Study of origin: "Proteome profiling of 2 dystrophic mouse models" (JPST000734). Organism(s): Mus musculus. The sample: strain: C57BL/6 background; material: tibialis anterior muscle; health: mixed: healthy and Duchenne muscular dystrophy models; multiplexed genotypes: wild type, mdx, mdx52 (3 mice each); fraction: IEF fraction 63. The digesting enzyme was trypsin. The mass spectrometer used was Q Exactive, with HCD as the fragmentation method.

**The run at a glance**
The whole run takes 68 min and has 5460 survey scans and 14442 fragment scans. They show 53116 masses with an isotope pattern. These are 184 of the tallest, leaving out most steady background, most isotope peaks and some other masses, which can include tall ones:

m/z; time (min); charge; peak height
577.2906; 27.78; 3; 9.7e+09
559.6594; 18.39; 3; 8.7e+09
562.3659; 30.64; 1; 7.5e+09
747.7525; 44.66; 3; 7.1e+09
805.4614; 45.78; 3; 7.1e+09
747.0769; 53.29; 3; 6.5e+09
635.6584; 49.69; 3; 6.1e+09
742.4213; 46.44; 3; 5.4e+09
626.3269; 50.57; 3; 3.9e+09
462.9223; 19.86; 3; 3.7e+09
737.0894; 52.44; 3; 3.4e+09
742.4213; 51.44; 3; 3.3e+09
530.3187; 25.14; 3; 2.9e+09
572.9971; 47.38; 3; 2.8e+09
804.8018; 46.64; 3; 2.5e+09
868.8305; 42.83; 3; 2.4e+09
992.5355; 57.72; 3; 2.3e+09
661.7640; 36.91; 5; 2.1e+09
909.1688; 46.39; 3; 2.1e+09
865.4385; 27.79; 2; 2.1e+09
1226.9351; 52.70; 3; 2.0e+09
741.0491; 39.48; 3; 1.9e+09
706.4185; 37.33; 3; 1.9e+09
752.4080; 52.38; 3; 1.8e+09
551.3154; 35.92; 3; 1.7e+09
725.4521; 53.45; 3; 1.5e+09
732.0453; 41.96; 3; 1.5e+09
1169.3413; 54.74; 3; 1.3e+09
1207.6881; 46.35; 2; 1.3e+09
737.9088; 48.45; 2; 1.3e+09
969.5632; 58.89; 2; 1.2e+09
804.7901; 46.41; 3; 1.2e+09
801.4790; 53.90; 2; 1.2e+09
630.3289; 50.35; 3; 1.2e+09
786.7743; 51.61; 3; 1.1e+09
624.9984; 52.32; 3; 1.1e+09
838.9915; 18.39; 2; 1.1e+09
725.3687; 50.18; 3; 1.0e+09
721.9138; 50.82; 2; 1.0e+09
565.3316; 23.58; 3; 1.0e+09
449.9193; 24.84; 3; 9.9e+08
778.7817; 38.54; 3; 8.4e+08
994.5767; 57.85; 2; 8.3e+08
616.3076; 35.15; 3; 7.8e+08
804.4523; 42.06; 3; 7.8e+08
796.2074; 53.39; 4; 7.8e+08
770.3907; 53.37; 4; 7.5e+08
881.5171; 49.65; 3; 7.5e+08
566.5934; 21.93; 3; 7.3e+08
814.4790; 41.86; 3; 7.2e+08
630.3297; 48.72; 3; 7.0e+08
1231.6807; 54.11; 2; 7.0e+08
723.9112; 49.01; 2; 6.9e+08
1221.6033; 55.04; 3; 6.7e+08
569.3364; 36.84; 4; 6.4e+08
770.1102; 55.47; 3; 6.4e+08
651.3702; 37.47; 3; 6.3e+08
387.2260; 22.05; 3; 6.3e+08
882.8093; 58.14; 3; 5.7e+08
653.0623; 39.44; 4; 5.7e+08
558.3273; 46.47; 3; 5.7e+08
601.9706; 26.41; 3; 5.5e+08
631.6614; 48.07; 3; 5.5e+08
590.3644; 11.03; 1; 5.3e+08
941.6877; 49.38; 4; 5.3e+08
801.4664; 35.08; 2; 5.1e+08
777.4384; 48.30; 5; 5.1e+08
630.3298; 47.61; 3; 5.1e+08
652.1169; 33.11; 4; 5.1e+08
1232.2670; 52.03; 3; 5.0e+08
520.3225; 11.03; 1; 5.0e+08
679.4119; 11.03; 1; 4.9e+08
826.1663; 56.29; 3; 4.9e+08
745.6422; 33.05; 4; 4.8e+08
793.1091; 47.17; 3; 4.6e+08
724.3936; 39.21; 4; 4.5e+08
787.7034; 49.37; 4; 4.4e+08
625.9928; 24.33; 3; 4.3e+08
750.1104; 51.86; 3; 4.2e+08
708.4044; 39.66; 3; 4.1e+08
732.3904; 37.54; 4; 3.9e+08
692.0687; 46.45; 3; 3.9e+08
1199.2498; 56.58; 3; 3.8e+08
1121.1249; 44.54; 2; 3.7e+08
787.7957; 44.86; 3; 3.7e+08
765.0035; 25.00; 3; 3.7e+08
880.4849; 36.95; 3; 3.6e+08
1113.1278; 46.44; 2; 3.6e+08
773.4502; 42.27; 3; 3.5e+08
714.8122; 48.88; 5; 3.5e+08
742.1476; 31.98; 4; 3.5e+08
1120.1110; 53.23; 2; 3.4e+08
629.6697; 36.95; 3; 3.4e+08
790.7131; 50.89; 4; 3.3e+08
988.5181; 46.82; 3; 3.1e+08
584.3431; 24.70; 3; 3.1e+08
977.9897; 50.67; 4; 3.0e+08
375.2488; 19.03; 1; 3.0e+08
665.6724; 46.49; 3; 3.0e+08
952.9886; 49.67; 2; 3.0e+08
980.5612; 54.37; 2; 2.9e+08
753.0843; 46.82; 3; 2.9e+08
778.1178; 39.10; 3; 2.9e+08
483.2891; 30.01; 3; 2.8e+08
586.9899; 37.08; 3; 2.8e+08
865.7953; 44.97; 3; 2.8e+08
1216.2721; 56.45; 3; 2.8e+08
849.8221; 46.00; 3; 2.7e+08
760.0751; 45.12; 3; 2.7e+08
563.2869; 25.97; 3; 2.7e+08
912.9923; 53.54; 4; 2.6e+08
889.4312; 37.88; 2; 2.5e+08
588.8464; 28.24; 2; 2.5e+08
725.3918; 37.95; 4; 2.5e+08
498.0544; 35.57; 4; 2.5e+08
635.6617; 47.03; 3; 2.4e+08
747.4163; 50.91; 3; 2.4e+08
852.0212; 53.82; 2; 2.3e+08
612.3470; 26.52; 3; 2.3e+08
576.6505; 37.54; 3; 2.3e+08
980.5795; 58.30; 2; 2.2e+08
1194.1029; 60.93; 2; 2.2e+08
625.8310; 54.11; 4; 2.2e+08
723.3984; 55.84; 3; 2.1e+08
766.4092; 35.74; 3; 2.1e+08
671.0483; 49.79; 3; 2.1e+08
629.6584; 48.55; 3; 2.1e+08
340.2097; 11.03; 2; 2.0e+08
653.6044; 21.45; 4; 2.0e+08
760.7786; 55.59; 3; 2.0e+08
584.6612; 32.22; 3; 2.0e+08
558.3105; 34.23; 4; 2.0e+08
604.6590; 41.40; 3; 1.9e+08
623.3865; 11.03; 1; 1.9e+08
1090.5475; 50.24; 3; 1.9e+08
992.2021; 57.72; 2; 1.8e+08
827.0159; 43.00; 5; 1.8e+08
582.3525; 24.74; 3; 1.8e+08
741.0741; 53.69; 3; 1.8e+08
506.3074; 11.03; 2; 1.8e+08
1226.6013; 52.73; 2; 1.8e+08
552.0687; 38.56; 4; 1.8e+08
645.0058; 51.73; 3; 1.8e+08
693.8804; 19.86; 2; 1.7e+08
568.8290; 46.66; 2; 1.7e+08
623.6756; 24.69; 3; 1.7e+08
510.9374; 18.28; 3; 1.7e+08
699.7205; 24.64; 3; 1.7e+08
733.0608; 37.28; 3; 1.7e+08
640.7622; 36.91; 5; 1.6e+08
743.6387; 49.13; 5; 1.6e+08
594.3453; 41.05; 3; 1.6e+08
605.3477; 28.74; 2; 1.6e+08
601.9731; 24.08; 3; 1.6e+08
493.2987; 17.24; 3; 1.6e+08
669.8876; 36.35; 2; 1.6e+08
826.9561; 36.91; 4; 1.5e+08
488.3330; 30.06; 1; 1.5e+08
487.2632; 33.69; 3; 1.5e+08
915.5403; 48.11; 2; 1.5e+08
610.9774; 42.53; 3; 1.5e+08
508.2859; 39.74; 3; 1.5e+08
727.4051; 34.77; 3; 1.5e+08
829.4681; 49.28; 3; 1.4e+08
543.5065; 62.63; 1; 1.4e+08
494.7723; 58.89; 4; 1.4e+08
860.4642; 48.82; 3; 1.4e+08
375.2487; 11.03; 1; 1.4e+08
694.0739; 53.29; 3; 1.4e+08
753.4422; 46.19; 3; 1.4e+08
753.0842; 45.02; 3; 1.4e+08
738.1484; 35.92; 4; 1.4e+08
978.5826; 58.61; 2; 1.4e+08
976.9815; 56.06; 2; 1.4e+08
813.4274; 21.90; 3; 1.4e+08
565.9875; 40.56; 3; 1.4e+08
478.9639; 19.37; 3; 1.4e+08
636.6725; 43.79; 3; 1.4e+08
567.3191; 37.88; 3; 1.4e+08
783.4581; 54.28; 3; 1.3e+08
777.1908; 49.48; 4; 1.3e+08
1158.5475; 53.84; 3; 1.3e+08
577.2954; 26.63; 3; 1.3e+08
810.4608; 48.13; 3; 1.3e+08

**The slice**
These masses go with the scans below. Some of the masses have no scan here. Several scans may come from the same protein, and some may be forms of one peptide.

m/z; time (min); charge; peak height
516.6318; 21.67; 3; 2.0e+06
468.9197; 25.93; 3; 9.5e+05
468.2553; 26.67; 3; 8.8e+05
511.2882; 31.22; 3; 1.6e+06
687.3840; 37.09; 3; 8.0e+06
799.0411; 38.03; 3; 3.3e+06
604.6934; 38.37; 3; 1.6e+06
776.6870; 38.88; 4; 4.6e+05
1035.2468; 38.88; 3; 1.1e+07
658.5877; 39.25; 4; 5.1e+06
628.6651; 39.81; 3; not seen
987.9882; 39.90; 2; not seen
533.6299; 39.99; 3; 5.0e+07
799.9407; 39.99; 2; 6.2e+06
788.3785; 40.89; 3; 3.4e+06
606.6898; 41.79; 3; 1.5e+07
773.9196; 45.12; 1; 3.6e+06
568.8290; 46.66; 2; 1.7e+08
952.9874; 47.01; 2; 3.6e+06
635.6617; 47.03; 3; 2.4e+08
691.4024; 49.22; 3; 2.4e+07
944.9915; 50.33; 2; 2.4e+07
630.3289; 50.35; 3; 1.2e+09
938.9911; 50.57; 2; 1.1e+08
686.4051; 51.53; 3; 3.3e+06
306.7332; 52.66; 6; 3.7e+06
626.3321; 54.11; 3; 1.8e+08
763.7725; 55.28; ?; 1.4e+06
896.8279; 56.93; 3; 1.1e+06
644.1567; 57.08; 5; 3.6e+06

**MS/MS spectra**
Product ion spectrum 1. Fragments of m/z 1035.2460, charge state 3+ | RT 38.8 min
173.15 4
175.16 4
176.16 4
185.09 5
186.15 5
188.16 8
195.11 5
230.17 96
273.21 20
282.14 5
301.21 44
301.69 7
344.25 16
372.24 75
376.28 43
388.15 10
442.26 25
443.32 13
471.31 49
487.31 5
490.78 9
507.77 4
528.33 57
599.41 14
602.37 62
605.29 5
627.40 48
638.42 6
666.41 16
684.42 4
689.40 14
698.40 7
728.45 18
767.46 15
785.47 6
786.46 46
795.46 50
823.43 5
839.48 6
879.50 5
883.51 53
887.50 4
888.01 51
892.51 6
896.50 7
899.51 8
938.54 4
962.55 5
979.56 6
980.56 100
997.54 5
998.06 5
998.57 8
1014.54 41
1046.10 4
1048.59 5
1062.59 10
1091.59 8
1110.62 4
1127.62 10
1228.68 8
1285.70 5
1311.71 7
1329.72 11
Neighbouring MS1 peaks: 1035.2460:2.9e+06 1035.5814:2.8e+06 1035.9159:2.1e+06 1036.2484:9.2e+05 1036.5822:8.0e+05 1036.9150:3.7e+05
Assignments:
m/z 185.09: int PS
m/z 195.11: int PP
m/z 230.17: intact tag
m/z 273.21: a(1)
m/z 282.14: int PPS
m/z 301.21: b(1)
m/z 301.69: y(3)^2
m/z 344.25: a(2)
m/z 372.24: b(2)
m/z 376.28: y(1)
m/z 388.15: int TGND
m/z 442.26: y(6)^2
m/z 443.32: a(3)
m/z 471.31: b(3)
m/z 487.31: y(2)-18
m/z 490.78: y(7)^2
m/z 528.33: b(4)
m/z 599.41: a(5)
m/z 602.37: y(3)
m/z 605.29: int PPPSPE
m/z 627.40: b(5)
m/z 666.41: int PPNK[+229.1629]
m/z 689.40: y(4)
m/z 698.40: int PNK[+229.1629]E
m/z 728.45: b(6)
m/z 767.46: b(7)-18
m/z 785.47: b(7)
m/z 786.46: y(5)
m/z 795.46: int PPNK[+229.1629]E
m/z 839.48: y(11)^2
m/z 879.50: y(12)-17^2
m/z 883.51: y(6)
m/z 888.01: y(12)^2
m/z 892.51: int PPNK[+229.1629]EP
m/z 899.51: b(8)
m/z 938.54: y(13)^2
m/z 962.55: y(7)-18
m/z 980.56: y(7)
m/z 998.06: b(16)^2
m/z 998.57: b(16)^2 isotope
m/z 1014.54: b(9)
m/z 1062.59: b(17)^2
m/z 1091.59: y(8)-18
m/z 1127.62: b(10)
m/z 1228.68: b(11)
m/z 1311.71: b(12)-18
m/z 1329.72: b(12)
First choice: [+229.1629]-AAVGVTGNDITTPPNK[+229.1629]EPPPSPEK[+229.1629] (99%)

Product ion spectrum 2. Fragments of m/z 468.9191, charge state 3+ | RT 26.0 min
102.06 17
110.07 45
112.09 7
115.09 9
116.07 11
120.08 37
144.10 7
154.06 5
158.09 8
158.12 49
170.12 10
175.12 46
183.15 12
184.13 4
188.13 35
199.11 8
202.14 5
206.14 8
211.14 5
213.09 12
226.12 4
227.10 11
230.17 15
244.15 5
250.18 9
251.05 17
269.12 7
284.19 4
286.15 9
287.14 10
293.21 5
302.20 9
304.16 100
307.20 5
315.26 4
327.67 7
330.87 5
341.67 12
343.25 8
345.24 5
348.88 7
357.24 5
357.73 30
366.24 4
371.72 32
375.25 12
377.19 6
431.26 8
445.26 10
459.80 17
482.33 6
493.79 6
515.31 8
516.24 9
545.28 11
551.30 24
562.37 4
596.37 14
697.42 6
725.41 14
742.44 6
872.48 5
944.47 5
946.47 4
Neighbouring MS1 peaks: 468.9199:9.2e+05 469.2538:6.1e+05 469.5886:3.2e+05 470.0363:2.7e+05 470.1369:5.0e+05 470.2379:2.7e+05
Assignments:
m/z 102.06: immonium E
m/z 112.09: immonium R-17
m/z 120.08: immonium F
m/z 158.09: y(1)-17
m/z 175.12: y(1)
m/z 213.09: int PD
m/z 230.17: intact tag
m/z 250.18: b(2)^2
m/z 286.15: y(2)-18
m/z 287.14: y(2)-17
m/z 304.16: y(2)
m/z 307.20: b(3)^2
m/z 315.26: a(1)
m/z 343.25: b(1)
m/z 371.72: b(4)^2
m/z 445.26: b(5)^2
m/z 482.33: b(2)-17
m/z 493.79: b(6)^2
m/z 516.24: y(4)
m/z 551.30: b(7)^2
m/z 596.37: b(3)-17
m/z 725.41: b(4)-17
m/z 742.44: b(4)
m/z 872.48: b(5)-17
First choice: [+229.1629]-LRNEFPDER (99%)

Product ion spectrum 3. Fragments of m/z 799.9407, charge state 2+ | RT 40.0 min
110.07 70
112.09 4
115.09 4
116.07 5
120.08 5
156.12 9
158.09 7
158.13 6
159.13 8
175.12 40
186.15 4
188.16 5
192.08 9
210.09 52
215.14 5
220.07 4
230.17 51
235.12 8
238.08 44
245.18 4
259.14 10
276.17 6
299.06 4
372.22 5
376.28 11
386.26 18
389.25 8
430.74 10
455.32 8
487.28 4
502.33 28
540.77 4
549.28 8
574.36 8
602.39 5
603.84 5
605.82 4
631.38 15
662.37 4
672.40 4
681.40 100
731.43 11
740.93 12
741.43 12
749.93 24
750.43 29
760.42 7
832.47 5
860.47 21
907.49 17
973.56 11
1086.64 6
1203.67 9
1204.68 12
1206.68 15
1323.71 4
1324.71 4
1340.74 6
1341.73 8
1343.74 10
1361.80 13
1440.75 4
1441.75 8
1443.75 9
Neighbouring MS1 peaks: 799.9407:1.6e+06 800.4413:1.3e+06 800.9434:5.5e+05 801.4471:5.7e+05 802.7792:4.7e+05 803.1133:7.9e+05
Assignments:
m/z 110.07: immonium H
m/z 112.09: immonium R-17
m/z 120.08: immonium F
m/z 158.09: y(1)-17
m/z 175.12: y(1)
m/z 230.17: intact tag
m/z 259.14: y(2)-17
m/z 276.17: y(2)
m/z 372.22: y(3)-17
m/z 389.25: y(3)
m/z 502.33: y(4)
m/z 549.28: b(6)^2
m/z 605.82: b(7)^2
m/z 631.38: y(5)
m/z 760.42: y(6)
m/z 907.49: y(7)
m/z 1323.71: b(8)
m/z 1324.71: b(8) isotope
First choice: [+229.1629]-HPK[+100.0160]FEEILTR (90%)

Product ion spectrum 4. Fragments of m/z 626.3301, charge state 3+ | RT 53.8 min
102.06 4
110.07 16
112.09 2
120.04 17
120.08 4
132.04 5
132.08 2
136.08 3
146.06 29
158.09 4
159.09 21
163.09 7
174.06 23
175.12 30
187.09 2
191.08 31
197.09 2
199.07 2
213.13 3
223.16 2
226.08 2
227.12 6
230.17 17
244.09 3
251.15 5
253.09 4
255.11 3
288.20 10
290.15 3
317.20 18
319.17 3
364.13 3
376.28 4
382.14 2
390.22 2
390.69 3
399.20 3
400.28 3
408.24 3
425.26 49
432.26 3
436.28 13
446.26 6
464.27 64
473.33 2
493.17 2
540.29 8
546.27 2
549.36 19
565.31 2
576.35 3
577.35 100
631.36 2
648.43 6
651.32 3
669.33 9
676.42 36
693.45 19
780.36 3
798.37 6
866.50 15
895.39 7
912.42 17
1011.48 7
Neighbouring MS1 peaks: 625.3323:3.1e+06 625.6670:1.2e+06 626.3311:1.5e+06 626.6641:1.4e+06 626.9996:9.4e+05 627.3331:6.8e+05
Assignments:
m/z 102.06: immonium E
m/z 110.07: immonium H
m/z 112.09: immonium R-17
m/z 120.08: immonium F
m/z 158.09: y(1)-17
m/z 159.09: immonium W
m/z 175.12: y(1)
m/z 213.13: y(3)^2
m/z 223.16: int HL-28
m/z 226.08: int NE-18
m/z 230.17: intact tag
m/z 244.09: int NE
m/z 251.15: int HL
m/z 253.09: int DH
m/z 288.20: y(2)
m/z 290.15: int VW[+3.9949]
m/z 317.20: b(1)
m/z 364.13: int EDH-18
m/z 382.14: int EDH
m/z 390.69: y(6)-18^2
m/z 408.24: y(3)-17
m/z 425.26: y(3)
m/z 436.28: a(2)
m/z 446.26: b(2)-18
m/z 464.27: b(2)
m/z 540.29: y(4)
m/z 549.36: a(3)
m/z 577.35: b(3)
m/z 648.43: a(4)
m/z 651.32: y(5)-18
m/z 669.33: y(5)
m/z 676.42: b(4)
m/z 780.36: y(6)-18
m/z 798.37: y(6)
m/z 866.50: b(5)
m/z 895.39: y(7)-17
m/z 912.42: y(7)
m/z 1011.48: y(8)
First choice: [+229.1629]-SFLVW[+3.9949]VNEEDHLR (90%)

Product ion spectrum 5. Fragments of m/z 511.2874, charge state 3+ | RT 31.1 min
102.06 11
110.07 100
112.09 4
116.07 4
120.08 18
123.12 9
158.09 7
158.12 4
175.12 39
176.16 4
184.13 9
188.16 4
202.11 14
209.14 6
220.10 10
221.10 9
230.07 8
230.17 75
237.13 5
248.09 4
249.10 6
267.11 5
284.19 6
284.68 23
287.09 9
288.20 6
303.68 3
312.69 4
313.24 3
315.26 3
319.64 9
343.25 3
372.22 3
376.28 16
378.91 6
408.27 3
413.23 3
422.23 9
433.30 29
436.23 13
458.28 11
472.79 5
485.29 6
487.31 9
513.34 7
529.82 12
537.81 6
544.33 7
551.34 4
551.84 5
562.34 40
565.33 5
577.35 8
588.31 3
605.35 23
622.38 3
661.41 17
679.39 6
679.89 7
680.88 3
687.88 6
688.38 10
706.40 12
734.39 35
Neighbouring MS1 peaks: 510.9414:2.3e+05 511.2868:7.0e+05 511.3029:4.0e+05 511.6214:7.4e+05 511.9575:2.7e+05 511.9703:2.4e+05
Assignments:
m/z 102.06: immonium E
m/z 110.07: immonium H
m/z 120.08: immonium F
m/z 209.14: int HV-28
m/z 230.17: intact tag
m/z 237.13: int HV
m/z 249.10: int EH-18
m/z 267.11: int EH
m/z 376.28: y(1)
m/z 433.30: y(2)
m/z 436.23: b(4)^2
m/z 544.33: y(3)-18
m/z 562.34: y(3)
m/z 577.35: a(2)
m/z 605.35: b(2)
m/z 661.41: y(4)
m/z 706.40: a(3)
m/z 734.39: b(3)
First choice: [+229.1629]-FK[+100.0160]EHVEGK[+229.1629] (90%)

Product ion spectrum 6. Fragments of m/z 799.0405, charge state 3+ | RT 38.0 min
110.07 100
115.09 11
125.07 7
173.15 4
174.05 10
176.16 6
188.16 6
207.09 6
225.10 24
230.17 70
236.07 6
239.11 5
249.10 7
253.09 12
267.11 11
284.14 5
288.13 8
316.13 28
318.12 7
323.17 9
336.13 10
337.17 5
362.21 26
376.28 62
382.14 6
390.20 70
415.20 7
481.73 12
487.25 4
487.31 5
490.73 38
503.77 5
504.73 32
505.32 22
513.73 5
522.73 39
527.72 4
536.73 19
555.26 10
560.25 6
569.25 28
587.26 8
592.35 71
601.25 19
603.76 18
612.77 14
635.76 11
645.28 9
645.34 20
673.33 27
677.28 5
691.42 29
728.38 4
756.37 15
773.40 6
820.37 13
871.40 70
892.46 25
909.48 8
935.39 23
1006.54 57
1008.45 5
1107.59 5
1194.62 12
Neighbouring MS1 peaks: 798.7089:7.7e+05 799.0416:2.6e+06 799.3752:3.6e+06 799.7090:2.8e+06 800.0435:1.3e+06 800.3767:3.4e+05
Assignments:
m/z 110.07: immonium H
m/z 225.10: int DH-28
m/z 230.17: intact tag
m/z 239.11: int HE-28
m/z 249.10: int HE-18
m/z 253.09: int DH
m/z 267.11: int HE
m/z 284.14: int PW
m/z 288.13: int PW[+31.9898]-28
m/z 316.13: int PW[+31.9898]
m/z 362.21: a(1)
m/z 376.28: y(1)
m/z 382.14: int DHE
m/z 390.20: b(1)
m/z 415.20: int PW[+31.9898]V
m/z 487.25: b(2)
m/z 487.31: y(2)-18
m/z 503.77: y(6)^2
m/z 505.32: y(2)
m/z 527.72: b(6)-18^2
m/z 536.73: b(6)^2
m/z 592.35: y(3)
m/z 601.25: b(7)^2
m/z 635.76: b(8)-18^2
m/z 645.34: a(3)
m/z 673.33: b(3)
m/z 691.42: y(4)
m/z 756.37: b(4)-64
m/z 820.37: b(4)
m/z 871.40: b(5)-64
m/z 892.46: y(5)-17
m/z 909.48: y(5)
m/z 935.39: b(5)
m/z 1006.54: y(6)
m/z 1008.45: b(6)-64
m/z 1107.59: y(7)
m/z 1194.62: y(8)
First choice: [+229.1629]-C[+57.0215]PWM[+15.9949]DHESTPW[+31.9898]VSEK[+229.1629] (90%)

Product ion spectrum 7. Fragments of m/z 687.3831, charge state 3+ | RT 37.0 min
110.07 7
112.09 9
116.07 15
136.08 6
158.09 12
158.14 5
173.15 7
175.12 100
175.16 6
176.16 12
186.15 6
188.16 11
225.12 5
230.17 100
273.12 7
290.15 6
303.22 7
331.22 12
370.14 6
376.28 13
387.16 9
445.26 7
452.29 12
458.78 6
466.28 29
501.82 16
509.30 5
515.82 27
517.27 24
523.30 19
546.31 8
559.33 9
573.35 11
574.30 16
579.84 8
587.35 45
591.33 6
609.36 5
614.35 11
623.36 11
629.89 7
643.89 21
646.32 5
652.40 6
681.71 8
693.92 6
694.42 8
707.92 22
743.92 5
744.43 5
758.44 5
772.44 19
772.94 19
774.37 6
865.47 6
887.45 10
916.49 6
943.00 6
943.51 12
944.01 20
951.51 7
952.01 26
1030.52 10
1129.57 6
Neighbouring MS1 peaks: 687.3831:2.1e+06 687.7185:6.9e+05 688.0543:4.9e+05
Assignments:
m/z 112.09: immonium R-17
m/z 158.09: y(1)-17
m/z 175.12: y(1)
m/z 230.17: intact tag
m/z 273.12: y(2)-17
m/z 290.15: y(2)
m/z 303.22: a(1)
m/z 331.22: b(1)
m/z 387.16: y(3)-17
m/z 445.26: b(2)
m/z 466.28: b(4)^2
m/z 515.82: b(5)^2
m/z 517.27: y(4)
m/z 546.31: a(3)
m/z 574.30: b(3)
m/z 587.35: b(6)^2
m/z 643.89: b(7)^2
m/z 646.32: y(5)
m/z 681.71: p-17^3
m/z 707.92: b(8)^2
m/z 743.92: y(10)^2
m/z 744.43: y(10)^2 isotope
m/z 772.44: b(9)^2
m/z 772.94: b(9)^2 isotope
m/z 774.37: y(6)
m/z 865.47: y(12)^2
m/z 887.45: y(7)
m/z 1030.52: y(8)
First choice: [+229.1629]-TNEK[+229.1629]VE[+14.0157]LQELNDR (90%)

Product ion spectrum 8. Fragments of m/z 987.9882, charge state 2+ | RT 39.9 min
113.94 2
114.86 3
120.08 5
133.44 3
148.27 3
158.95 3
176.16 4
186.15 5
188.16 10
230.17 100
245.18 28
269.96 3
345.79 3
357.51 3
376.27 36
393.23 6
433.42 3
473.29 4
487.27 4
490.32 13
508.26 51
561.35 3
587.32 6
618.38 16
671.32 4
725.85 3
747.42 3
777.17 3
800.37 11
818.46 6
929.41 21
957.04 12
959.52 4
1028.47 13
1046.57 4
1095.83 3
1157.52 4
Assignments:
m/z 230.17: intact tag
m/z 376.27: y(1)
m/z 393.23: b(1)
m/z 473.29: y(2)-17
m/z 490.32: y(2)
m/z 508.26: b(2)
m/z 561.35: y(3)
m/z 618.38: y(4)
m/z 671.32: b(3)
m/z 725.85: y(11)-17^2
m/z 747.42: y(5)
m/z 800.37: b(4)
m/z 818.46: y(6)
m/z 929.41: b(5)
m/z 1028.47: b(6)
m/z 1046.57: y(8)
m/z 1157.52: b(7)
First choice: [+229.1629]-YDYEEVEAEGANK[+229.1629] (99%)

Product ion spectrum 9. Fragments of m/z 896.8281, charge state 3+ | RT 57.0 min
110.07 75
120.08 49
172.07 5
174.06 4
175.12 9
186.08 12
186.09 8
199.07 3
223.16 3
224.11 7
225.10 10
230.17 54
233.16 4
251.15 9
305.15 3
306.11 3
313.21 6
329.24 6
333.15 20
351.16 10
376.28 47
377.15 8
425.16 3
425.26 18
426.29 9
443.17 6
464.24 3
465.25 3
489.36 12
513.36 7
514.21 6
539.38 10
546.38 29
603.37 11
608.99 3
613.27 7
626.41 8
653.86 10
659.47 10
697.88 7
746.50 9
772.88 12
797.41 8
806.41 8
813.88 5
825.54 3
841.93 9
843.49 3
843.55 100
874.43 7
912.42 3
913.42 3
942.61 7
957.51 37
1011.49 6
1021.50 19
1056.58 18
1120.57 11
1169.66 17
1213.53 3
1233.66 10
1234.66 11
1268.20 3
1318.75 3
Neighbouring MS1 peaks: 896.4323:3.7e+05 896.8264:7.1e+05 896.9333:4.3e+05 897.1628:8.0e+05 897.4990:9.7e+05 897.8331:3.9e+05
Assignments:
m/z 110.07: immonium H
m/z 223.16: int LH-28
m/z 225.10: int HS
m/z 230.17: intact tag
m/z 251.15: int LH
m/z 306.11: int SW[+31.9898]
m/z 376.28: y(1)
m/z 377.15: int SW[+31.9898]A
m/z 425.16: int HSW[+31.9898]-18
m/z 426.29: b(2)-64
m/z 443.17: int HSW[+31.9898]
m/z 465.25: int DVLH
m/z 489.36: y(2)
m/z 514.21: int HSW[+31.9898]A
m/z 539.38: b(3)-64
m/z 546.38: y(3)
m/z 603.37: b(3)
m/z 626.41: b(4)-64
m/z 659.47: y(4)
m/z 746.50: y(5)
m/z 825.54: y(6)-18
m/z 843.55: y(6)
m/z 942.61: y(7)
m/z 957.51: b(7)-64
m/z 1021.50: b(7)
m/z 1056.58: b(8)-64
m/z 1120.57: b(8)
m/z 1169.66: b(9)-64
m/z 1233.66: b(9)
m/z 1234.66: b(9) isotope
m/z 1318.75: y(10)
First choice: [+229.1629]-M[+15.9949]LISSEDVLHSW[+31.9898]AVPSLGLK[+229.1629] (85%)

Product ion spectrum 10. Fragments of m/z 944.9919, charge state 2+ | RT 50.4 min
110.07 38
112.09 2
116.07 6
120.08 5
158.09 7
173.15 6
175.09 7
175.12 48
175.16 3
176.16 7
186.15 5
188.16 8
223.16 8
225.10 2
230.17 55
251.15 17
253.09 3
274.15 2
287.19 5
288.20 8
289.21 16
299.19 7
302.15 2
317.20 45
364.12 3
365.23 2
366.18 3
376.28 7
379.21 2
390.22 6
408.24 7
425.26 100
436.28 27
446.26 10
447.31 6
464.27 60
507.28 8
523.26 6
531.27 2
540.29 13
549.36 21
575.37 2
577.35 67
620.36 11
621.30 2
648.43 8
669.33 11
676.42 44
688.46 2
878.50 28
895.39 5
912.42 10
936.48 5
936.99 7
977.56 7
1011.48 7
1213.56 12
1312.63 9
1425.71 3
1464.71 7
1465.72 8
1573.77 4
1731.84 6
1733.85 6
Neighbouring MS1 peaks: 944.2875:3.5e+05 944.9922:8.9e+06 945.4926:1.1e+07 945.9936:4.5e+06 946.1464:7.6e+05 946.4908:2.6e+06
Relative to scan 4, the neutral mass is about 12.00 Da heavier. The peaks in common include scan 4's b(4), y(1), y(2), y(3), y(4), y(5), y(7) and y(8). Moved by the same mass: scan 4's b(5) to 878.50.
Assignments:
m/z 110.07: immonium H
m/z 112.09: immonium R-17
m/z 120.08: immonium F
m/z 158.09: y(1)-17
m/z 175.12: y(1)
m/z 223.16: int HL-28
m/z 225.10: int DH-28
m/z 230.17: intact tag
m/z 251.15: int HL
m/z 253.09: int DH
m/z 274.15: int VW[+15.9949]-28
m/z 288.20: y(2)
m/z 289.21: a(1)
m/z 302.15: int VW[+15.9949]
m/z 317.20: b(1)
m/z 366.18: int DHL
m/z 408.24: y(3)-17
m/z 425.26: y(3)
m/z 436.28: a(2)
m/z 446.26: b(2)-18
m/z 464.27: b(2)
m/z 523.26: y(4)-17
m/z 540.29: y(4)
m/z 549.36: a(3)
m/z 577.35: b(3)
m/z 648.43: a(4)
m/z 669.33: y(5)
m/z 676.42: b(4)
m/z 878.50: b(5)
m/z 895.39: y(7)-17
m/z 912.42: y(7)
m/z 936.48: p-17^2
m/z 936.99: p-17^2 isotope
m/z 977.56: b(6)
m/z 1011.48: y(8)
m/z 1213.56: y(9)
m/z 1312.63: y(10)
m/z 1425.71: y(11)
m/z 1464.71: b(10)
m/z 1465.72: b(10) isotope
First choice: [+229.1629]-SFLVW[+15.9949]VNEEDHLR (90%)

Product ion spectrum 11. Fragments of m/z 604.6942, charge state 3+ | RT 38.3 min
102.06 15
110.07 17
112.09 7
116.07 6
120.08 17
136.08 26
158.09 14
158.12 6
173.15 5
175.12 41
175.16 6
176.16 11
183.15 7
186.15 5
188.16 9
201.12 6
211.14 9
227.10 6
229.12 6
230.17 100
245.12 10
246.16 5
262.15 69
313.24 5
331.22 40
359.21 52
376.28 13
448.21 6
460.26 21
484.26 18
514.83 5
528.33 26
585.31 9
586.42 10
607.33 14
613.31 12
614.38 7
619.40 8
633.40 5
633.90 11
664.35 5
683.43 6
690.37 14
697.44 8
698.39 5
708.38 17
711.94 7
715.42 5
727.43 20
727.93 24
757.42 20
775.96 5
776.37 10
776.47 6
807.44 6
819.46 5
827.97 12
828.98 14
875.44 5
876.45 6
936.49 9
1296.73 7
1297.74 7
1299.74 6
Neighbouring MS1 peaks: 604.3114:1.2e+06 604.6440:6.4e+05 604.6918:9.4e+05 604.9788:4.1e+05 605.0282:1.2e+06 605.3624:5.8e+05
Assignments:
m/z 102.06: immonium E
m/z 112.09: immonium R-17
m/z 158.09: y(1)-17
m/z 175.12: y(1)
m/z 230.17: intact tag
m/z 245.12: y(2)-17
m/z 262.15: y(2)
m/z 331.22: a(1)
m/z 359.21: b(1)
m/z 448.21: y(4)
m/z 528.33: b(5)^2
m/z 585.31: b(3)
m/z 614.38: y(9)^2
m/z 633.40: b(7)^2
m/z 697.44: int PELK[+229.1629]
m/z 698.39: b(4)
m/z 727.43: y(11)^2
m/z 727.93: y(11)^2 isotope
m/z 757.42: y(7)
m/z 775.96: b(10)^2
m/z 776.47: b(10)^2 isotope
First choice: [+229.1629]-EPELK[+229.1629]PLVGESR (99%)

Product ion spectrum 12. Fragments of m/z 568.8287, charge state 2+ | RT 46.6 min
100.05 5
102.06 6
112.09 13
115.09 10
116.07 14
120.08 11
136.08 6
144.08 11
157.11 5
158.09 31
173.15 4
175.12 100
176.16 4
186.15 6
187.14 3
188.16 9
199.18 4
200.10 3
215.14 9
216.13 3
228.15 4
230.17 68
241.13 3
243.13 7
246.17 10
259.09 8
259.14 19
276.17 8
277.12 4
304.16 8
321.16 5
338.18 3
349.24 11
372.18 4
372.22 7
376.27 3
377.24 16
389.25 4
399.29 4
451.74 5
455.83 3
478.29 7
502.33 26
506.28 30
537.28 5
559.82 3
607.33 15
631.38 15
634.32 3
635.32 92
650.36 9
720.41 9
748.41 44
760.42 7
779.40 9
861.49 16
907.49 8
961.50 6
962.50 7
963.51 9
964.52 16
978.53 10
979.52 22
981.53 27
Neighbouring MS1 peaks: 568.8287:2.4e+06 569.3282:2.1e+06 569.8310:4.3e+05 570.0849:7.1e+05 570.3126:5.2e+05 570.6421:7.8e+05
Relative to scan 3, the neutral mass is about 462.22 Da lighter. Shared peaks include scan 3's y(1), y(2), y(3), y(4), y(5) and y(6). Shifted by that mass: that scan's b(8) to 861.49 (b(5) here).
Assignments:
m/z 102.06: immonium E
m/z 112.09: immonium R-17
m/z 120.08: immonium F
m/z 157.11: y(1)-18
m/z 158.09: y(1)-17
m/z 175.12: y(1)
m/z 187.14: int LT-28
m/z 215.14: int LT
m/z 230.17: intact tag
m/z 243.13: int EI
m/z 259.09: int EE
m/z 259.14: y(2)-17
m/z 276.17: y(2)
m/z 349.24: a(1)
m/z 372.18: int EEI
m/z 372.22: y(3)-17
m/z 377.24: b(1)
m/z 389.25: y(3)
m/z 478.29: a(2)
m/z 502.33: y(4)
m/z 506.28: b(2)
m/z 559.82: p-18^2
m/z 607.33: a(3)
m/z 631.38: y(5)
m/z 635.32: b(3)
m/z 720.41: a(4)
m/z 748.41: b(4)
m/z 760.42: y(6)
m/z 861.49: b(5)
First choice: [+229.1629]-FEEILTR (99%)

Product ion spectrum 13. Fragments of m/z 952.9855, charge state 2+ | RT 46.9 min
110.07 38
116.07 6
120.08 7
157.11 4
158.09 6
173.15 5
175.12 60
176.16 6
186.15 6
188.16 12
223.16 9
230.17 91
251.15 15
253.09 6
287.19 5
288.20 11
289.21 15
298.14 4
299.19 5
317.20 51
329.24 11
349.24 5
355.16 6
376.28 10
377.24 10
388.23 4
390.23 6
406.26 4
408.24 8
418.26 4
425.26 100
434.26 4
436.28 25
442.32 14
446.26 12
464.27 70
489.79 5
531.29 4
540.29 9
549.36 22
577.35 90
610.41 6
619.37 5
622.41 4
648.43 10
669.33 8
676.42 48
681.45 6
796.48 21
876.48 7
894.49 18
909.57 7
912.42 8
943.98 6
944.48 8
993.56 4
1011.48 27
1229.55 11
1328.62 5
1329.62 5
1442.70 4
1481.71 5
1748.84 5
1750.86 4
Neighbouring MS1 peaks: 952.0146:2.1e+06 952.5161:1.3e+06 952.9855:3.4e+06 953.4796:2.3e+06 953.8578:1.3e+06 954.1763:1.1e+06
Relative to scan 10, this peptide measures about 15.99 Da heavier. Shared peaks include scan 10's b(4), y(1), y(2), y(3), y(4), y(5), y(7) and y(8). Shifted by that mass: scan 10's b(5) to 894.49, b(6) to 993.56, y(9) to 1229.55, y(10) to 1328.62.
Assignments:
m/z 110.07: immonium H
m/z 120.08: immonium F
m/z 157.11: y(1)-18
m/z 158.09: y(1)-17
m/z 175.12: y(1)
m/z 223.16: int HL-28
m/z 230.17: intact tag
m/z 251.15: int HL
m/z 253.09: int DH
m/z 288.20: y(2)
m/z 289.21: a(1)
m/z 317.20: b(1)
m/z 408.24: y(3)-17
m/z 425.26: y(3)
m/z 436.28: a(2)
m/z 446.26: b(2)-18
m/z 464.27: b(2)
m/z 540.29: y(4)
m/z 549.36: a(3)
m/z 577.35: b(3)
m/z 648.43: a(4)
m/z 669.33: y(5)
m/z 676.42: b(4)
m/z 876.48: b(5)-18
m/z 894.49: b(5)
m/z 912.42: y(7)
m/z 943.98: p-18^2
m/z 944.48: p-17^2
m/z 993.56: b(6)
m/z 1011.48: y(8)
m/z 1229.55: y(9)
m/z 1328.62: y(10)
m/z 1329.62: y(10) isotope
First choice: [+229.1629]-SFLVW[+31.9898]VNEEDHLR (90%)

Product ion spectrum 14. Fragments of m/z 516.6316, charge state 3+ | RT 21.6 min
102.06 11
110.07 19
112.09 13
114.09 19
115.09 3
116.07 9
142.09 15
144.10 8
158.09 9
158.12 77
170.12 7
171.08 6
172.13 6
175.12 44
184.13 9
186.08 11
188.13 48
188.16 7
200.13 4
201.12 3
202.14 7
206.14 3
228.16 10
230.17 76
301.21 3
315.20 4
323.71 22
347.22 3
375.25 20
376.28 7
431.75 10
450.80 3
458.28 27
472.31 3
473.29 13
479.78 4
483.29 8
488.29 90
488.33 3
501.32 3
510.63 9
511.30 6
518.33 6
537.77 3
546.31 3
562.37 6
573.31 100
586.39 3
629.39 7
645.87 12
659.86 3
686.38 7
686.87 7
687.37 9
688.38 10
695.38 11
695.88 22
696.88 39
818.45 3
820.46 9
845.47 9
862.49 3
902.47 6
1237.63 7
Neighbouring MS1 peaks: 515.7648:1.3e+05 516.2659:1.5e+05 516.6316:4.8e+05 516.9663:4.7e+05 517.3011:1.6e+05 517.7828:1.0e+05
Assignments:
m/z 102.06: immonium E
m/z 112.09: immonium R-17
m/z 158.09: y(1)-17
m/z 175.12: y(1)
m/z 230.17: intact tag
m/z 431.75: y(5)^2
m/z 458.28: b(2)
m/z 479.78: y(6)-17^2
m/z 488.29: y(6)^2
m/z 510.63: p-18^3
m/z 573.31: b(3)
m/z 845.47: y(5)-17
m/z 862.49: y(5)
First choice: [+229.1629]-VEDLSK[+229.1629]DQR (95%)

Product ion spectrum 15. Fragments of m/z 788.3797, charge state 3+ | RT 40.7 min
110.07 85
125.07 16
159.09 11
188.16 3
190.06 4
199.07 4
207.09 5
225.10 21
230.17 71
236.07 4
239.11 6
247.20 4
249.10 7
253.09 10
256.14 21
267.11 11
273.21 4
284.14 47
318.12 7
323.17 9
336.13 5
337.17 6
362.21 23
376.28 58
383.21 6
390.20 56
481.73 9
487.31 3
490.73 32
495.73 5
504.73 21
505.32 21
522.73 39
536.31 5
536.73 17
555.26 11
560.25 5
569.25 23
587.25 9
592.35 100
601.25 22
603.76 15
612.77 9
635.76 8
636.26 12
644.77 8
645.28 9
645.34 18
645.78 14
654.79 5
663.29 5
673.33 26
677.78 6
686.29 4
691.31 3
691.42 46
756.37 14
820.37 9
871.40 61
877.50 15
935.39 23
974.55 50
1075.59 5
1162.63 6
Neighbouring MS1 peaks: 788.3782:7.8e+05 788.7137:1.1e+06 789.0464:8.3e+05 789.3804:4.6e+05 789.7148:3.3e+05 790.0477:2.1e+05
Relative to scan 6, the neutral mass is about 31.98 Da lighter. The peaks in common include scan 6's b(4), b(5), b(6)^2, b(7)^2, y(1), y(2), y(3) and y(4). Moved by the same mass: scan 6's y(5) to 877.50, y(6) to 974.55, y(7) to 1075.59, y(8) to 1162.63.
Assignments:
m/z 110.07: immonium H
m/z 159.09: immonium W
m/z 225.10: int DH-28
m/z 230.17: intact tag
m/z 239.11: int HE-28
m/z 249.10: int HE-18
m/z 253.09: int DH
m/z 256.14: int PW-28
m/z 267.11: int HE
m/z 284.14: int PW
m/z 362.21: a(1)
m/z 376.28: y(1)
m/z 383.21: int PWV
m/z 390.20: b(1)
m/z 487.31: y(2)-18
m/z 505.32: y(2)
m/z 536.73: b(6)^2
m/z 592.35: y(3)
m/z 601.25: b(7)^2
m/z 635.76: b(8)-18^2
m/z 636.26: b(8)-18^2 isotope
m/z 644.77: b(8)^2
m/z 645.34: a(3)
m/z 673.33: b(3)
m/z 686.29: b(9)-18^2
m/z 691.42: y(4)
m/z 756.37: b(4)-64
m/z 820.37: b(4)
m/z 871.40: b(5)-64
m/z 877.50: y(5)
m/z 935.39: b(5)
m/z 974.55: y(6)
m/z 1075.59: y(7)
m/z 1162.63: y(8)
First choice: [+229.1629]-C[+57.0215]PWM[+15.9949]DHESTPWVSEK[+229.1629] (99%)

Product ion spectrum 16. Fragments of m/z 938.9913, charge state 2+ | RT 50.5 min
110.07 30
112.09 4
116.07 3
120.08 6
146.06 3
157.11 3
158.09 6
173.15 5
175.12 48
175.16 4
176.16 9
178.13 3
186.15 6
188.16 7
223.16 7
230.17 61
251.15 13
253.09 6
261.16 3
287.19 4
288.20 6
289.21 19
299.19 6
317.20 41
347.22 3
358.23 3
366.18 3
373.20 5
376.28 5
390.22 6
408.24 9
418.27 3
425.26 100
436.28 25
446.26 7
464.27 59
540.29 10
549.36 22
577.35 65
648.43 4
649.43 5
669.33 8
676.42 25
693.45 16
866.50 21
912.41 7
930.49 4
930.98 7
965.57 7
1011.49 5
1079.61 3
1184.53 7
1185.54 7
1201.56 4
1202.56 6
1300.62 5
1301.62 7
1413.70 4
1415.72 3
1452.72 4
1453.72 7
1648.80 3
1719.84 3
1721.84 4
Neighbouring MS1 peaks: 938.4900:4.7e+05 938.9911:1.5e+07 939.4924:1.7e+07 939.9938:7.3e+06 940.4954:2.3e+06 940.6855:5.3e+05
The same neutral mass as scan 4, in a different charge state, but 3 min earlier. The peaks in common include scan 4's b(5), y(1), y(2), y(3), y(4), y(5), y(7) and y(8).
Assignments:
m/z 110.07: immonium H
m/z 112.09: immonium R-17
m/z 120.08: immonium F
m/z 157.11: y(1)-18
m/z 158.09: y(1)-17
m/z 175.12: y(1)
m/z 223.16: int HL-28
m/z 230.17: intact tag
m/z 251.15: int HL
m/z 253.09: int DH
m/z 261.16: int FL
m/z 288.20: y(2)
m/z 289.21: a(1)
m/z 317.20: b(1)
m/z 366.18: int DHL
m/z 408.24: y(3)-17
m/z 425.26: y(3)
m/z 436.28: a(2)
m/z 446.26: b(2)-18
m/z 464.27: b(2)
m/z 540.29: y(4)
m/z 549.36: a(3)
m/z 577.35: b(3)
m/z 648.43: a(4)
m/z 669.33: y(5)
m/z 676.42: b(4)
m/z 866.50: b(5)
m/z 912.41: y(7)
m/z 930.49: p-17^2
m/z 930.98: p-17^2 isotope
m/z 965.57: b(6)
m/z 1011.49: y(8)
m/z 1079.61: b(7)
m/z 1184.53: y(9)-17
m/z 1185.54: y(9)-17 isotope
m/z 1201.56: y(9)
m/z 1202.56: y(9) isotope
m/z 1300.62: y(10)
m/z 1413.70: y(11)
m/z 1452.72: b(10)
m/z 1453.72: b(10) isotope
First choice: [+229.1629]-SFLVW[+3.9949]VNEEDHLR (90%)

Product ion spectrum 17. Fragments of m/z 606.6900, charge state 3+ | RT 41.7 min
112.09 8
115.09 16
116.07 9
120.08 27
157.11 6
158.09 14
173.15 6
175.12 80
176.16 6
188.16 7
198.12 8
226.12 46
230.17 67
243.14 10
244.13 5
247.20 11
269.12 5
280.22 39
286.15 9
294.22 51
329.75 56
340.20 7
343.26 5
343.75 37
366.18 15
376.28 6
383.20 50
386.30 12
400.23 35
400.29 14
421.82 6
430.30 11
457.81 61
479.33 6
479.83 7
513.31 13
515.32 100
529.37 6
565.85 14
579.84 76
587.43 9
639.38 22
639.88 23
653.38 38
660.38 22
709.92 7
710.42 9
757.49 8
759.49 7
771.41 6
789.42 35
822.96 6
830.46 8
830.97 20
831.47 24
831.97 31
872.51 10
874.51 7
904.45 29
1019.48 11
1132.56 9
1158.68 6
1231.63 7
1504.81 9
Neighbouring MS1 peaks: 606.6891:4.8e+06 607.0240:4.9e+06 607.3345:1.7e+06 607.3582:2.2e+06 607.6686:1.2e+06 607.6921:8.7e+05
Assignments:
m/z 112.09: immonium R-17
m/z 120.08: immonium F
m/z 157.11: y(1)-18
m/z 158.09: y(1)-17
m/z 175.12: y(1)
m/z 198.12: int PQ-28
m/z 226.12: int PQ
m/z 230.17: intact tag
m/z 286.15: y(2)-17
m/z 294.22: b(1)^2
m/z 343.75: b(2)^2
m/z 383.20: y(3)-17
m/z 400.23: y(3)
m/z 400.29: b(3)^2
m/z 457.81: b(4)^2
m/z 513.31: y(4)
m/z 515.32: b(5)^2
m/z 579.84: b(6)^2
m/z 587.43: b(1)
m/z 653.38: b(7)^2
m/z 660.38: y(5)
m/z 709.92: b(8)^2
m/z 710.42: b(8)^2 isotope
m/z 771.41: y(6)-18
m/z 789.42: y(6)
m/z 904.45: y(7)
m/z 1019.48: y(8)
m/z 1132.56: y(9)
m/z 1158.68: b(6)
m/z 1231.63: y(10)
First choice: [+229.1629]-K[+229.1629]VIDDEFLPQR (99%)

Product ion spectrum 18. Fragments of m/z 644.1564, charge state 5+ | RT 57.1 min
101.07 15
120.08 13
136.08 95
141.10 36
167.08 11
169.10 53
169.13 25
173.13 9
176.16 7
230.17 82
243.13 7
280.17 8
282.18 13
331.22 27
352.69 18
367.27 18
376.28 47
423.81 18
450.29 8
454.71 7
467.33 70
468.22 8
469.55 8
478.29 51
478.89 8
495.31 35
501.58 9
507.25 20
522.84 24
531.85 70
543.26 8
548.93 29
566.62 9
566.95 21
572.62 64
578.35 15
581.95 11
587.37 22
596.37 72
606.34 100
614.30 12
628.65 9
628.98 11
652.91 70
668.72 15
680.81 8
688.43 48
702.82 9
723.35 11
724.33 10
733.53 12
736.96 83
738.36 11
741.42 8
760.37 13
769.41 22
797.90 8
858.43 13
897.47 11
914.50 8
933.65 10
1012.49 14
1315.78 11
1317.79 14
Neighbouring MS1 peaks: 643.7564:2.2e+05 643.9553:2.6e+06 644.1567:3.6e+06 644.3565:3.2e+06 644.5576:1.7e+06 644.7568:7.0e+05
Assignments:
m/z 136.08: immonium Y
m/z 230.17: intact tag
m/z 367.27: y(2)^2
m/z 376.28: y(1)
m/z 423.81: y(3)^2
m/z 467.33: y(4)^2
m/z 522.84: y(5)-18^2
m/z 531.85: y(5)^2
m/z 733.53: y(2)
m/z 933.65: y(4)
First choice: [+229.1629]-M[+15.9949]ASASASK[+229.1629]YNSHSLENESIK[+229.1629]K[+229.1629] with an M+2 precursor (25%) or [+229.1629]-M[+15.9949]ASASASK[+229.1629]YNSHSLEN[+0.9840]ESIK[+229.1629]K[+229.1629] with an M+1 precursor (25%) or [+229.1629]-M[+15.9949]ASASASK[+229.1629]YN[+0.9840]SHSLENESIK[+229.1629]K[+229.1629] with an M+1 precursor (10%)

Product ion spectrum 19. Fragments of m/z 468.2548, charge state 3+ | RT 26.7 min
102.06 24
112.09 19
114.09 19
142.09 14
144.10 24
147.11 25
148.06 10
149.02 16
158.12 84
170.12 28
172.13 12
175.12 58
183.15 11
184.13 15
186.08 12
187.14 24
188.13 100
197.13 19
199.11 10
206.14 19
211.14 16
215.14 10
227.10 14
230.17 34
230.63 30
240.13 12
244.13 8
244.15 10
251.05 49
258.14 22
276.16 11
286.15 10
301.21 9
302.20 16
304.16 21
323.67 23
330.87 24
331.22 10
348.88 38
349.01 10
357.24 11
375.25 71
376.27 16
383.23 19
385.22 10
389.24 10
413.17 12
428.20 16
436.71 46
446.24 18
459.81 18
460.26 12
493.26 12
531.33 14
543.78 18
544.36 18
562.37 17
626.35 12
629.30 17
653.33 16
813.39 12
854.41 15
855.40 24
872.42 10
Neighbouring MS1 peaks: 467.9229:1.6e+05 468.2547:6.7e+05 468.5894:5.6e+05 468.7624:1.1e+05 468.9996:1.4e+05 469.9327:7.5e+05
Assignments: none
First choice: no reliable match

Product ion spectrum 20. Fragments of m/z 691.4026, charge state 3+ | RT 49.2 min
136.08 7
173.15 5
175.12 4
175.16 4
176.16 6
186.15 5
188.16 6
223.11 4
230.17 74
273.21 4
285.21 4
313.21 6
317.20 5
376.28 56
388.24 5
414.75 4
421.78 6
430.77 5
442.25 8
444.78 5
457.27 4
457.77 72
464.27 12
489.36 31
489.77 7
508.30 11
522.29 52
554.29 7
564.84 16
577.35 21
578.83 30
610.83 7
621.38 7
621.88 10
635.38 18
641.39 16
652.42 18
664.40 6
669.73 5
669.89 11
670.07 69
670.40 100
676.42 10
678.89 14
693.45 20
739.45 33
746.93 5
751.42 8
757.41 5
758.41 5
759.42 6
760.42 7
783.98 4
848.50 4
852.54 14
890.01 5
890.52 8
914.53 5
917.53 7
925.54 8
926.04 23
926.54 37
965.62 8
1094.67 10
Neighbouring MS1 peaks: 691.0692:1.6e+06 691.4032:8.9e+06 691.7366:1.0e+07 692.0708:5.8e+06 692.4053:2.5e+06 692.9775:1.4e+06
Assignments:
m/z 136.08: immonium Y
m/z 230.17: intact tag
m/z 376.28: y(1)
m/z 442.25: b(2)-64
m/z 489.36: y(2)
m/z 489.77: b(4)^2
m/z 554.29: b(5)^2
m/z 610.83: b(6)^2
m/z 652.42: y(3)
m/z 670.07: p-64^3
m/z 670.40: p-64^3 isotope
m/z 739.45: y(4)
m/z 783.98: y(9)^2
m/z 848.50: y(10)^2
m/z 852.54: y(5)
m/z 914.53: b(4)-64
m/z 965.62: y(6)
m/z 1094.67: y(7)
First choice: [+229.1629]-M[+15.9949]EK[+229.1629]DELLSYIK[+229.1629] (99%)

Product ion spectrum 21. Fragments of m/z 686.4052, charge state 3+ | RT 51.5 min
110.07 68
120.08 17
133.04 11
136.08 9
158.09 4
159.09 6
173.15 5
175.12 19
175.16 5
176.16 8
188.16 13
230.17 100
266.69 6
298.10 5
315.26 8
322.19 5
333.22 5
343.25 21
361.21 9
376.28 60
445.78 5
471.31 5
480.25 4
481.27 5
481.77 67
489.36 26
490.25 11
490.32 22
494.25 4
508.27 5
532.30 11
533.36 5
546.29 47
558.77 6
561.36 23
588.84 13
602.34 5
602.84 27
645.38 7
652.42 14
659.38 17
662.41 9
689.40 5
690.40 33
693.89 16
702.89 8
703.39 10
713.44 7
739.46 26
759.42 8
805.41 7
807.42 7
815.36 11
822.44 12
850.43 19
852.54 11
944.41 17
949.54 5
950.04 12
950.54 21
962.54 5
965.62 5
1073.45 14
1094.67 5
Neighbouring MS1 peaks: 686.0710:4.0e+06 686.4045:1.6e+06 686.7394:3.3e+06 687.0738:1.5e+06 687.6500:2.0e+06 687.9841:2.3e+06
Assignments:
m/z 136.08: immonium Y
m/z 230.17: intact tag
m/z 333.22: a(1)
m/z 361.21: b(1)
m/z 376.28: y(1)
m/z 481.77: b(4)^2
m/z 489.36: y(2)
m/z 490.25: b(2)
m/z 546.29: b(5)^2
m/z 602.84: b(6)^2
m/z 652.42: y(3)
m/z 659.38: b(7)^2
m/z 693.89: b(8)-18^2
m/z 702.89: b(8)^2
m/z 703.39: b(8)^2 isotope
m/z 739.46: y(4)
m/z 852.54: y(5)
m/z 962.54: b(4)
m/z 965.62: y(6)
m/z 1094.67: y(7)
First choice: [+229.1629]-MEK[+229.1629]DELLSYIK[+229.1629] with an M+1 precursor (99%)

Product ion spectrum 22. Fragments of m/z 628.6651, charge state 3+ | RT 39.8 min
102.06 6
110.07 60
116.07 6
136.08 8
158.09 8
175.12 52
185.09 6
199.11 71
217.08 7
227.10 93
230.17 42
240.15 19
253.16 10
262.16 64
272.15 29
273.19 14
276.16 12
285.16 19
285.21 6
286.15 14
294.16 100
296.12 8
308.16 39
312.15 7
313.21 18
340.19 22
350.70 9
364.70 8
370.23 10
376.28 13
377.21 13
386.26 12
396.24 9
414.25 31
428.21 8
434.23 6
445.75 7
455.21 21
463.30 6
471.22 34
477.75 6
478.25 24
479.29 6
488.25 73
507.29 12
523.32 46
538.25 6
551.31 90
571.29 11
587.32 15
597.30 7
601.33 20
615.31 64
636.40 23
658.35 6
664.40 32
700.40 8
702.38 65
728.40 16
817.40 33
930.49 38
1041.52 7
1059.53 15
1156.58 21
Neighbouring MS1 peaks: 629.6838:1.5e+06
Assignments:
m/z 102.06: immonium E
m/z 110.07: immonium H
m/z 158.09: y(1)-17
m/z 175.12: y(1)
m/z 185.09: int PS
m/z 199.11: int PE-28
m/z 217.08: int DT
m/z 227.10: int PE
m/z 230.17: intact tag
m/z 308.16: b(3)^2
m/z 340.19: int LPE
m/z 364.70: b(4)^2
m/z 377.21: b(1)
m/z 414.25: b(2)-64
m/z 455.21: int PELD
m/z 471.22: y(4)-17
m/z 477.75: b(6)^2
m/z 478.25: b(2)
m/z 488.25: y(4)
m/z 551.31: b(3)-64
m/z 587.32: a(3)
m/z 597.30: b(3)-18
m/z 601.33: y(5)
m/z 615.31: b(3)
m/z 664.40: b(4)-64
m/z 700.40: a(4)
m/z 702.38: y(6)
m/z 728.40: b(4)
m/z 817.40: y(7)
m/z 930.49: y(8)
m/z 1041.52: y(9)-18
m/z 1059.53: y(9)
m/z 1156.58: y(10)
First choice: [+229.1629]-M[+15.9949]THLPELDTLPSER (99%)

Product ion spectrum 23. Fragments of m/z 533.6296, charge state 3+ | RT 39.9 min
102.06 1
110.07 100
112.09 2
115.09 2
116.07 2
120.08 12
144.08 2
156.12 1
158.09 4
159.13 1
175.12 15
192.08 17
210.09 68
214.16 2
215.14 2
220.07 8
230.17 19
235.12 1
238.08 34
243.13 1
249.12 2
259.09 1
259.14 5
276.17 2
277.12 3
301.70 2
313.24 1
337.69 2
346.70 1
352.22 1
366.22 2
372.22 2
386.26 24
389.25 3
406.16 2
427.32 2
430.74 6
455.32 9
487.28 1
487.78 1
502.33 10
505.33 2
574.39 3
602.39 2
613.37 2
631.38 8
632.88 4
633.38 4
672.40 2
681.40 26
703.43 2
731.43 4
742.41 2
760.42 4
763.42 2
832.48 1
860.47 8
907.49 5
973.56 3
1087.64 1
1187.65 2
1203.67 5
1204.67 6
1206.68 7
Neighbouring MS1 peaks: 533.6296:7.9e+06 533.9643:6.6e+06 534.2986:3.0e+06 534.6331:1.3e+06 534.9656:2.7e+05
Same neutral mass as scan 3, at another charge and at about the same time. Recurring here: scan 3's y(1), y(2), y(3), y(4), y(5), y(6) and y(7).
Assignments:
m/z 102.06: immonium E
m/z 110.07: immonium H
m/z 112.09: immonium R-17
m/z 120.08: immonium F
m/z 158.09: y(1)-17
m/z 175.12: y(1)
m/z 230.17: intact tag
m/z 259.14: y(2)-17
m/z 276.17: y(2)
m/z 337.69: b(3)-18^2
m/z 346.70: b(3)^2
m/z 372.22: y(3)-17
m/z 389.25: y(3)
m/z 406.16: int FEE
m/z 502.33: y(4)
m/z 613.37: y(5)-18
m/z 631.38: y(5)
m/z 742.41: y(6)-18
m/z 760.42: y(6)
m/z 907.49: y(7)
First choice: [+229.1629]-HPK[+100.0160]FEEILTR (85%)

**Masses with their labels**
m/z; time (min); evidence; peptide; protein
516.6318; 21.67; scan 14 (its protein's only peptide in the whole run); [+229.1629]-VEDLSK[+229.1629]DQR; Fbxo44 (rests on one peptide)
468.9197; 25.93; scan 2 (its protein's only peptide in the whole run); [+229.1629]-LRNEFPDER; Gde1 (rests on one peptide)
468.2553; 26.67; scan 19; unassigned; -
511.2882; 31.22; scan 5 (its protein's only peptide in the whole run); [+229.1629]-FK[+100.0160]EHVEGK[+229.1629]; Npepps (rests on one peptide)
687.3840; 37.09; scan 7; [+229.1629]-TNEK[+229.1629]VE[+14.0157]LQELNDR; Des (or a close relative)
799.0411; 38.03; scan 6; [+229.1629]-C[+57.0215]PWM[+15.9949]DHESTPW[+31.9898]VSEK[+229.1629]; Map4
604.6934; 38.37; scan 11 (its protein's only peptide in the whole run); [+229.1629]-EPELK[+229.1629]PLVGESR; Vps13c (rests on one peptide)
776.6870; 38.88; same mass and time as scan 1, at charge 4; [+229.1629]-AAVGVTGNDITTPPNK[+229.1629]EPPPSPEK[+229.1629]; Map4
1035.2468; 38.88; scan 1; [+229.1629]-AAVGVTGNDITTPPNK[+229.1629]EPPPSPEK[+229.1629]; Map4
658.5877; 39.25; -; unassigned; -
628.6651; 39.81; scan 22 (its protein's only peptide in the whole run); [+229.1629]-M[+15.9949]THLPELDTLPSER; Sec24b (rests on one peptide)
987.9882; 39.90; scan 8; [+229.1629]-YDYEEVEAEGANK[+229.1629]; Pgm1
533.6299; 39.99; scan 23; [+229.1629]-HPK[+100.0160]FEEILTR; Ckm
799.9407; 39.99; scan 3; [+229.1629]-HPK[+100.0160]FEEILTR; Ckm
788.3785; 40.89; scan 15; [+229.1629]-C[+57.0215]PWM[+15.9949]DHESTPWVSEK[+229.1629]; Map4
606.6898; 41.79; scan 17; [+229.1629]-K[+229.1629]VIDDEFLPQR; Map4
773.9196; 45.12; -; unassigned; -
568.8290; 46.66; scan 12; [+229.1629]-FEEILTR; Ckm
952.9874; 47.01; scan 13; [+229.1629]-SFLVW[+31.9898]VNEEDHLR; Ckm
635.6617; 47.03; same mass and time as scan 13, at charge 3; [+229.1629]-SFLVW[+31.9898]VNEEDHLR; Ckm
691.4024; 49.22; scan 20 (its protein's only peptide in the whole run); [+229.1629]-M[+15.9949]EK[+229.1629]DELLSYIK[+229.1629]; Trnt1 (rests on one peptide)
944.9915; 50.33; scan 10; [+229.1629]-SFLVW[+15.9949]VNEEDHLR; Ckm
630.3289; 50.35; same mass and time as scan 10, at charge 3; [+229.1629]-SFLVW[+15.9949]VNEEDHLR; Ckm
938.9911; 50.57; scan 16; [+229.1629]-SFLVW[+3.9949]VNEEDHLR; Ckm
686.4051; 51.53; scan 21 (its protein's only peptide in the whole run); [+229.1629]-MEK[+229.1629]DELLSYIK[+229.1629] with an M+1 precursor; Trnt1 (rests on one peptide)
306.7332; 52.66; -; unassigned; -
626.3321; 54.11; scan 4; [+229.1629]-SFLVW[+3.9949]VNEEDHLR; Ckm
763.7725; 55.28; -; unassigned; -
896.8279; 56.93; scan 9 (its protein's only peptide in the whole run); [+229.1629]-M[+15.9949]LISSEDVLHSW[+31.9898]AVPSLGLK[+229.1629]; Mtco2 (rests on one peptide)
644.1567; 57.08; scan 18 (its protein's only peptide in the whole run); [+229.1629]-M[+15.9949]ASASASK[+229.1629]YNSHSLENESIK[+229.1629]K[+229.1629] with an M+2 precursor (only a guess); Mtm1, if the peptide is right (rests on one peptide)

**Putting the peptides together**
- Scans 1, 6, 15 and 17: 3 peptides of Microtubule-associated protein (Map4, A0A0G2JFH2). These scans cover residues 107-117, 524-538 and 1108-1131 of its 1441 residues.
- Scans 3, 4, 10, 12, 13, 16 and 23: 3 peptides of Creatine kinase M-type (Ckm, P07310). These scans cover residues 224-236 and 305-314 of its 381 residues.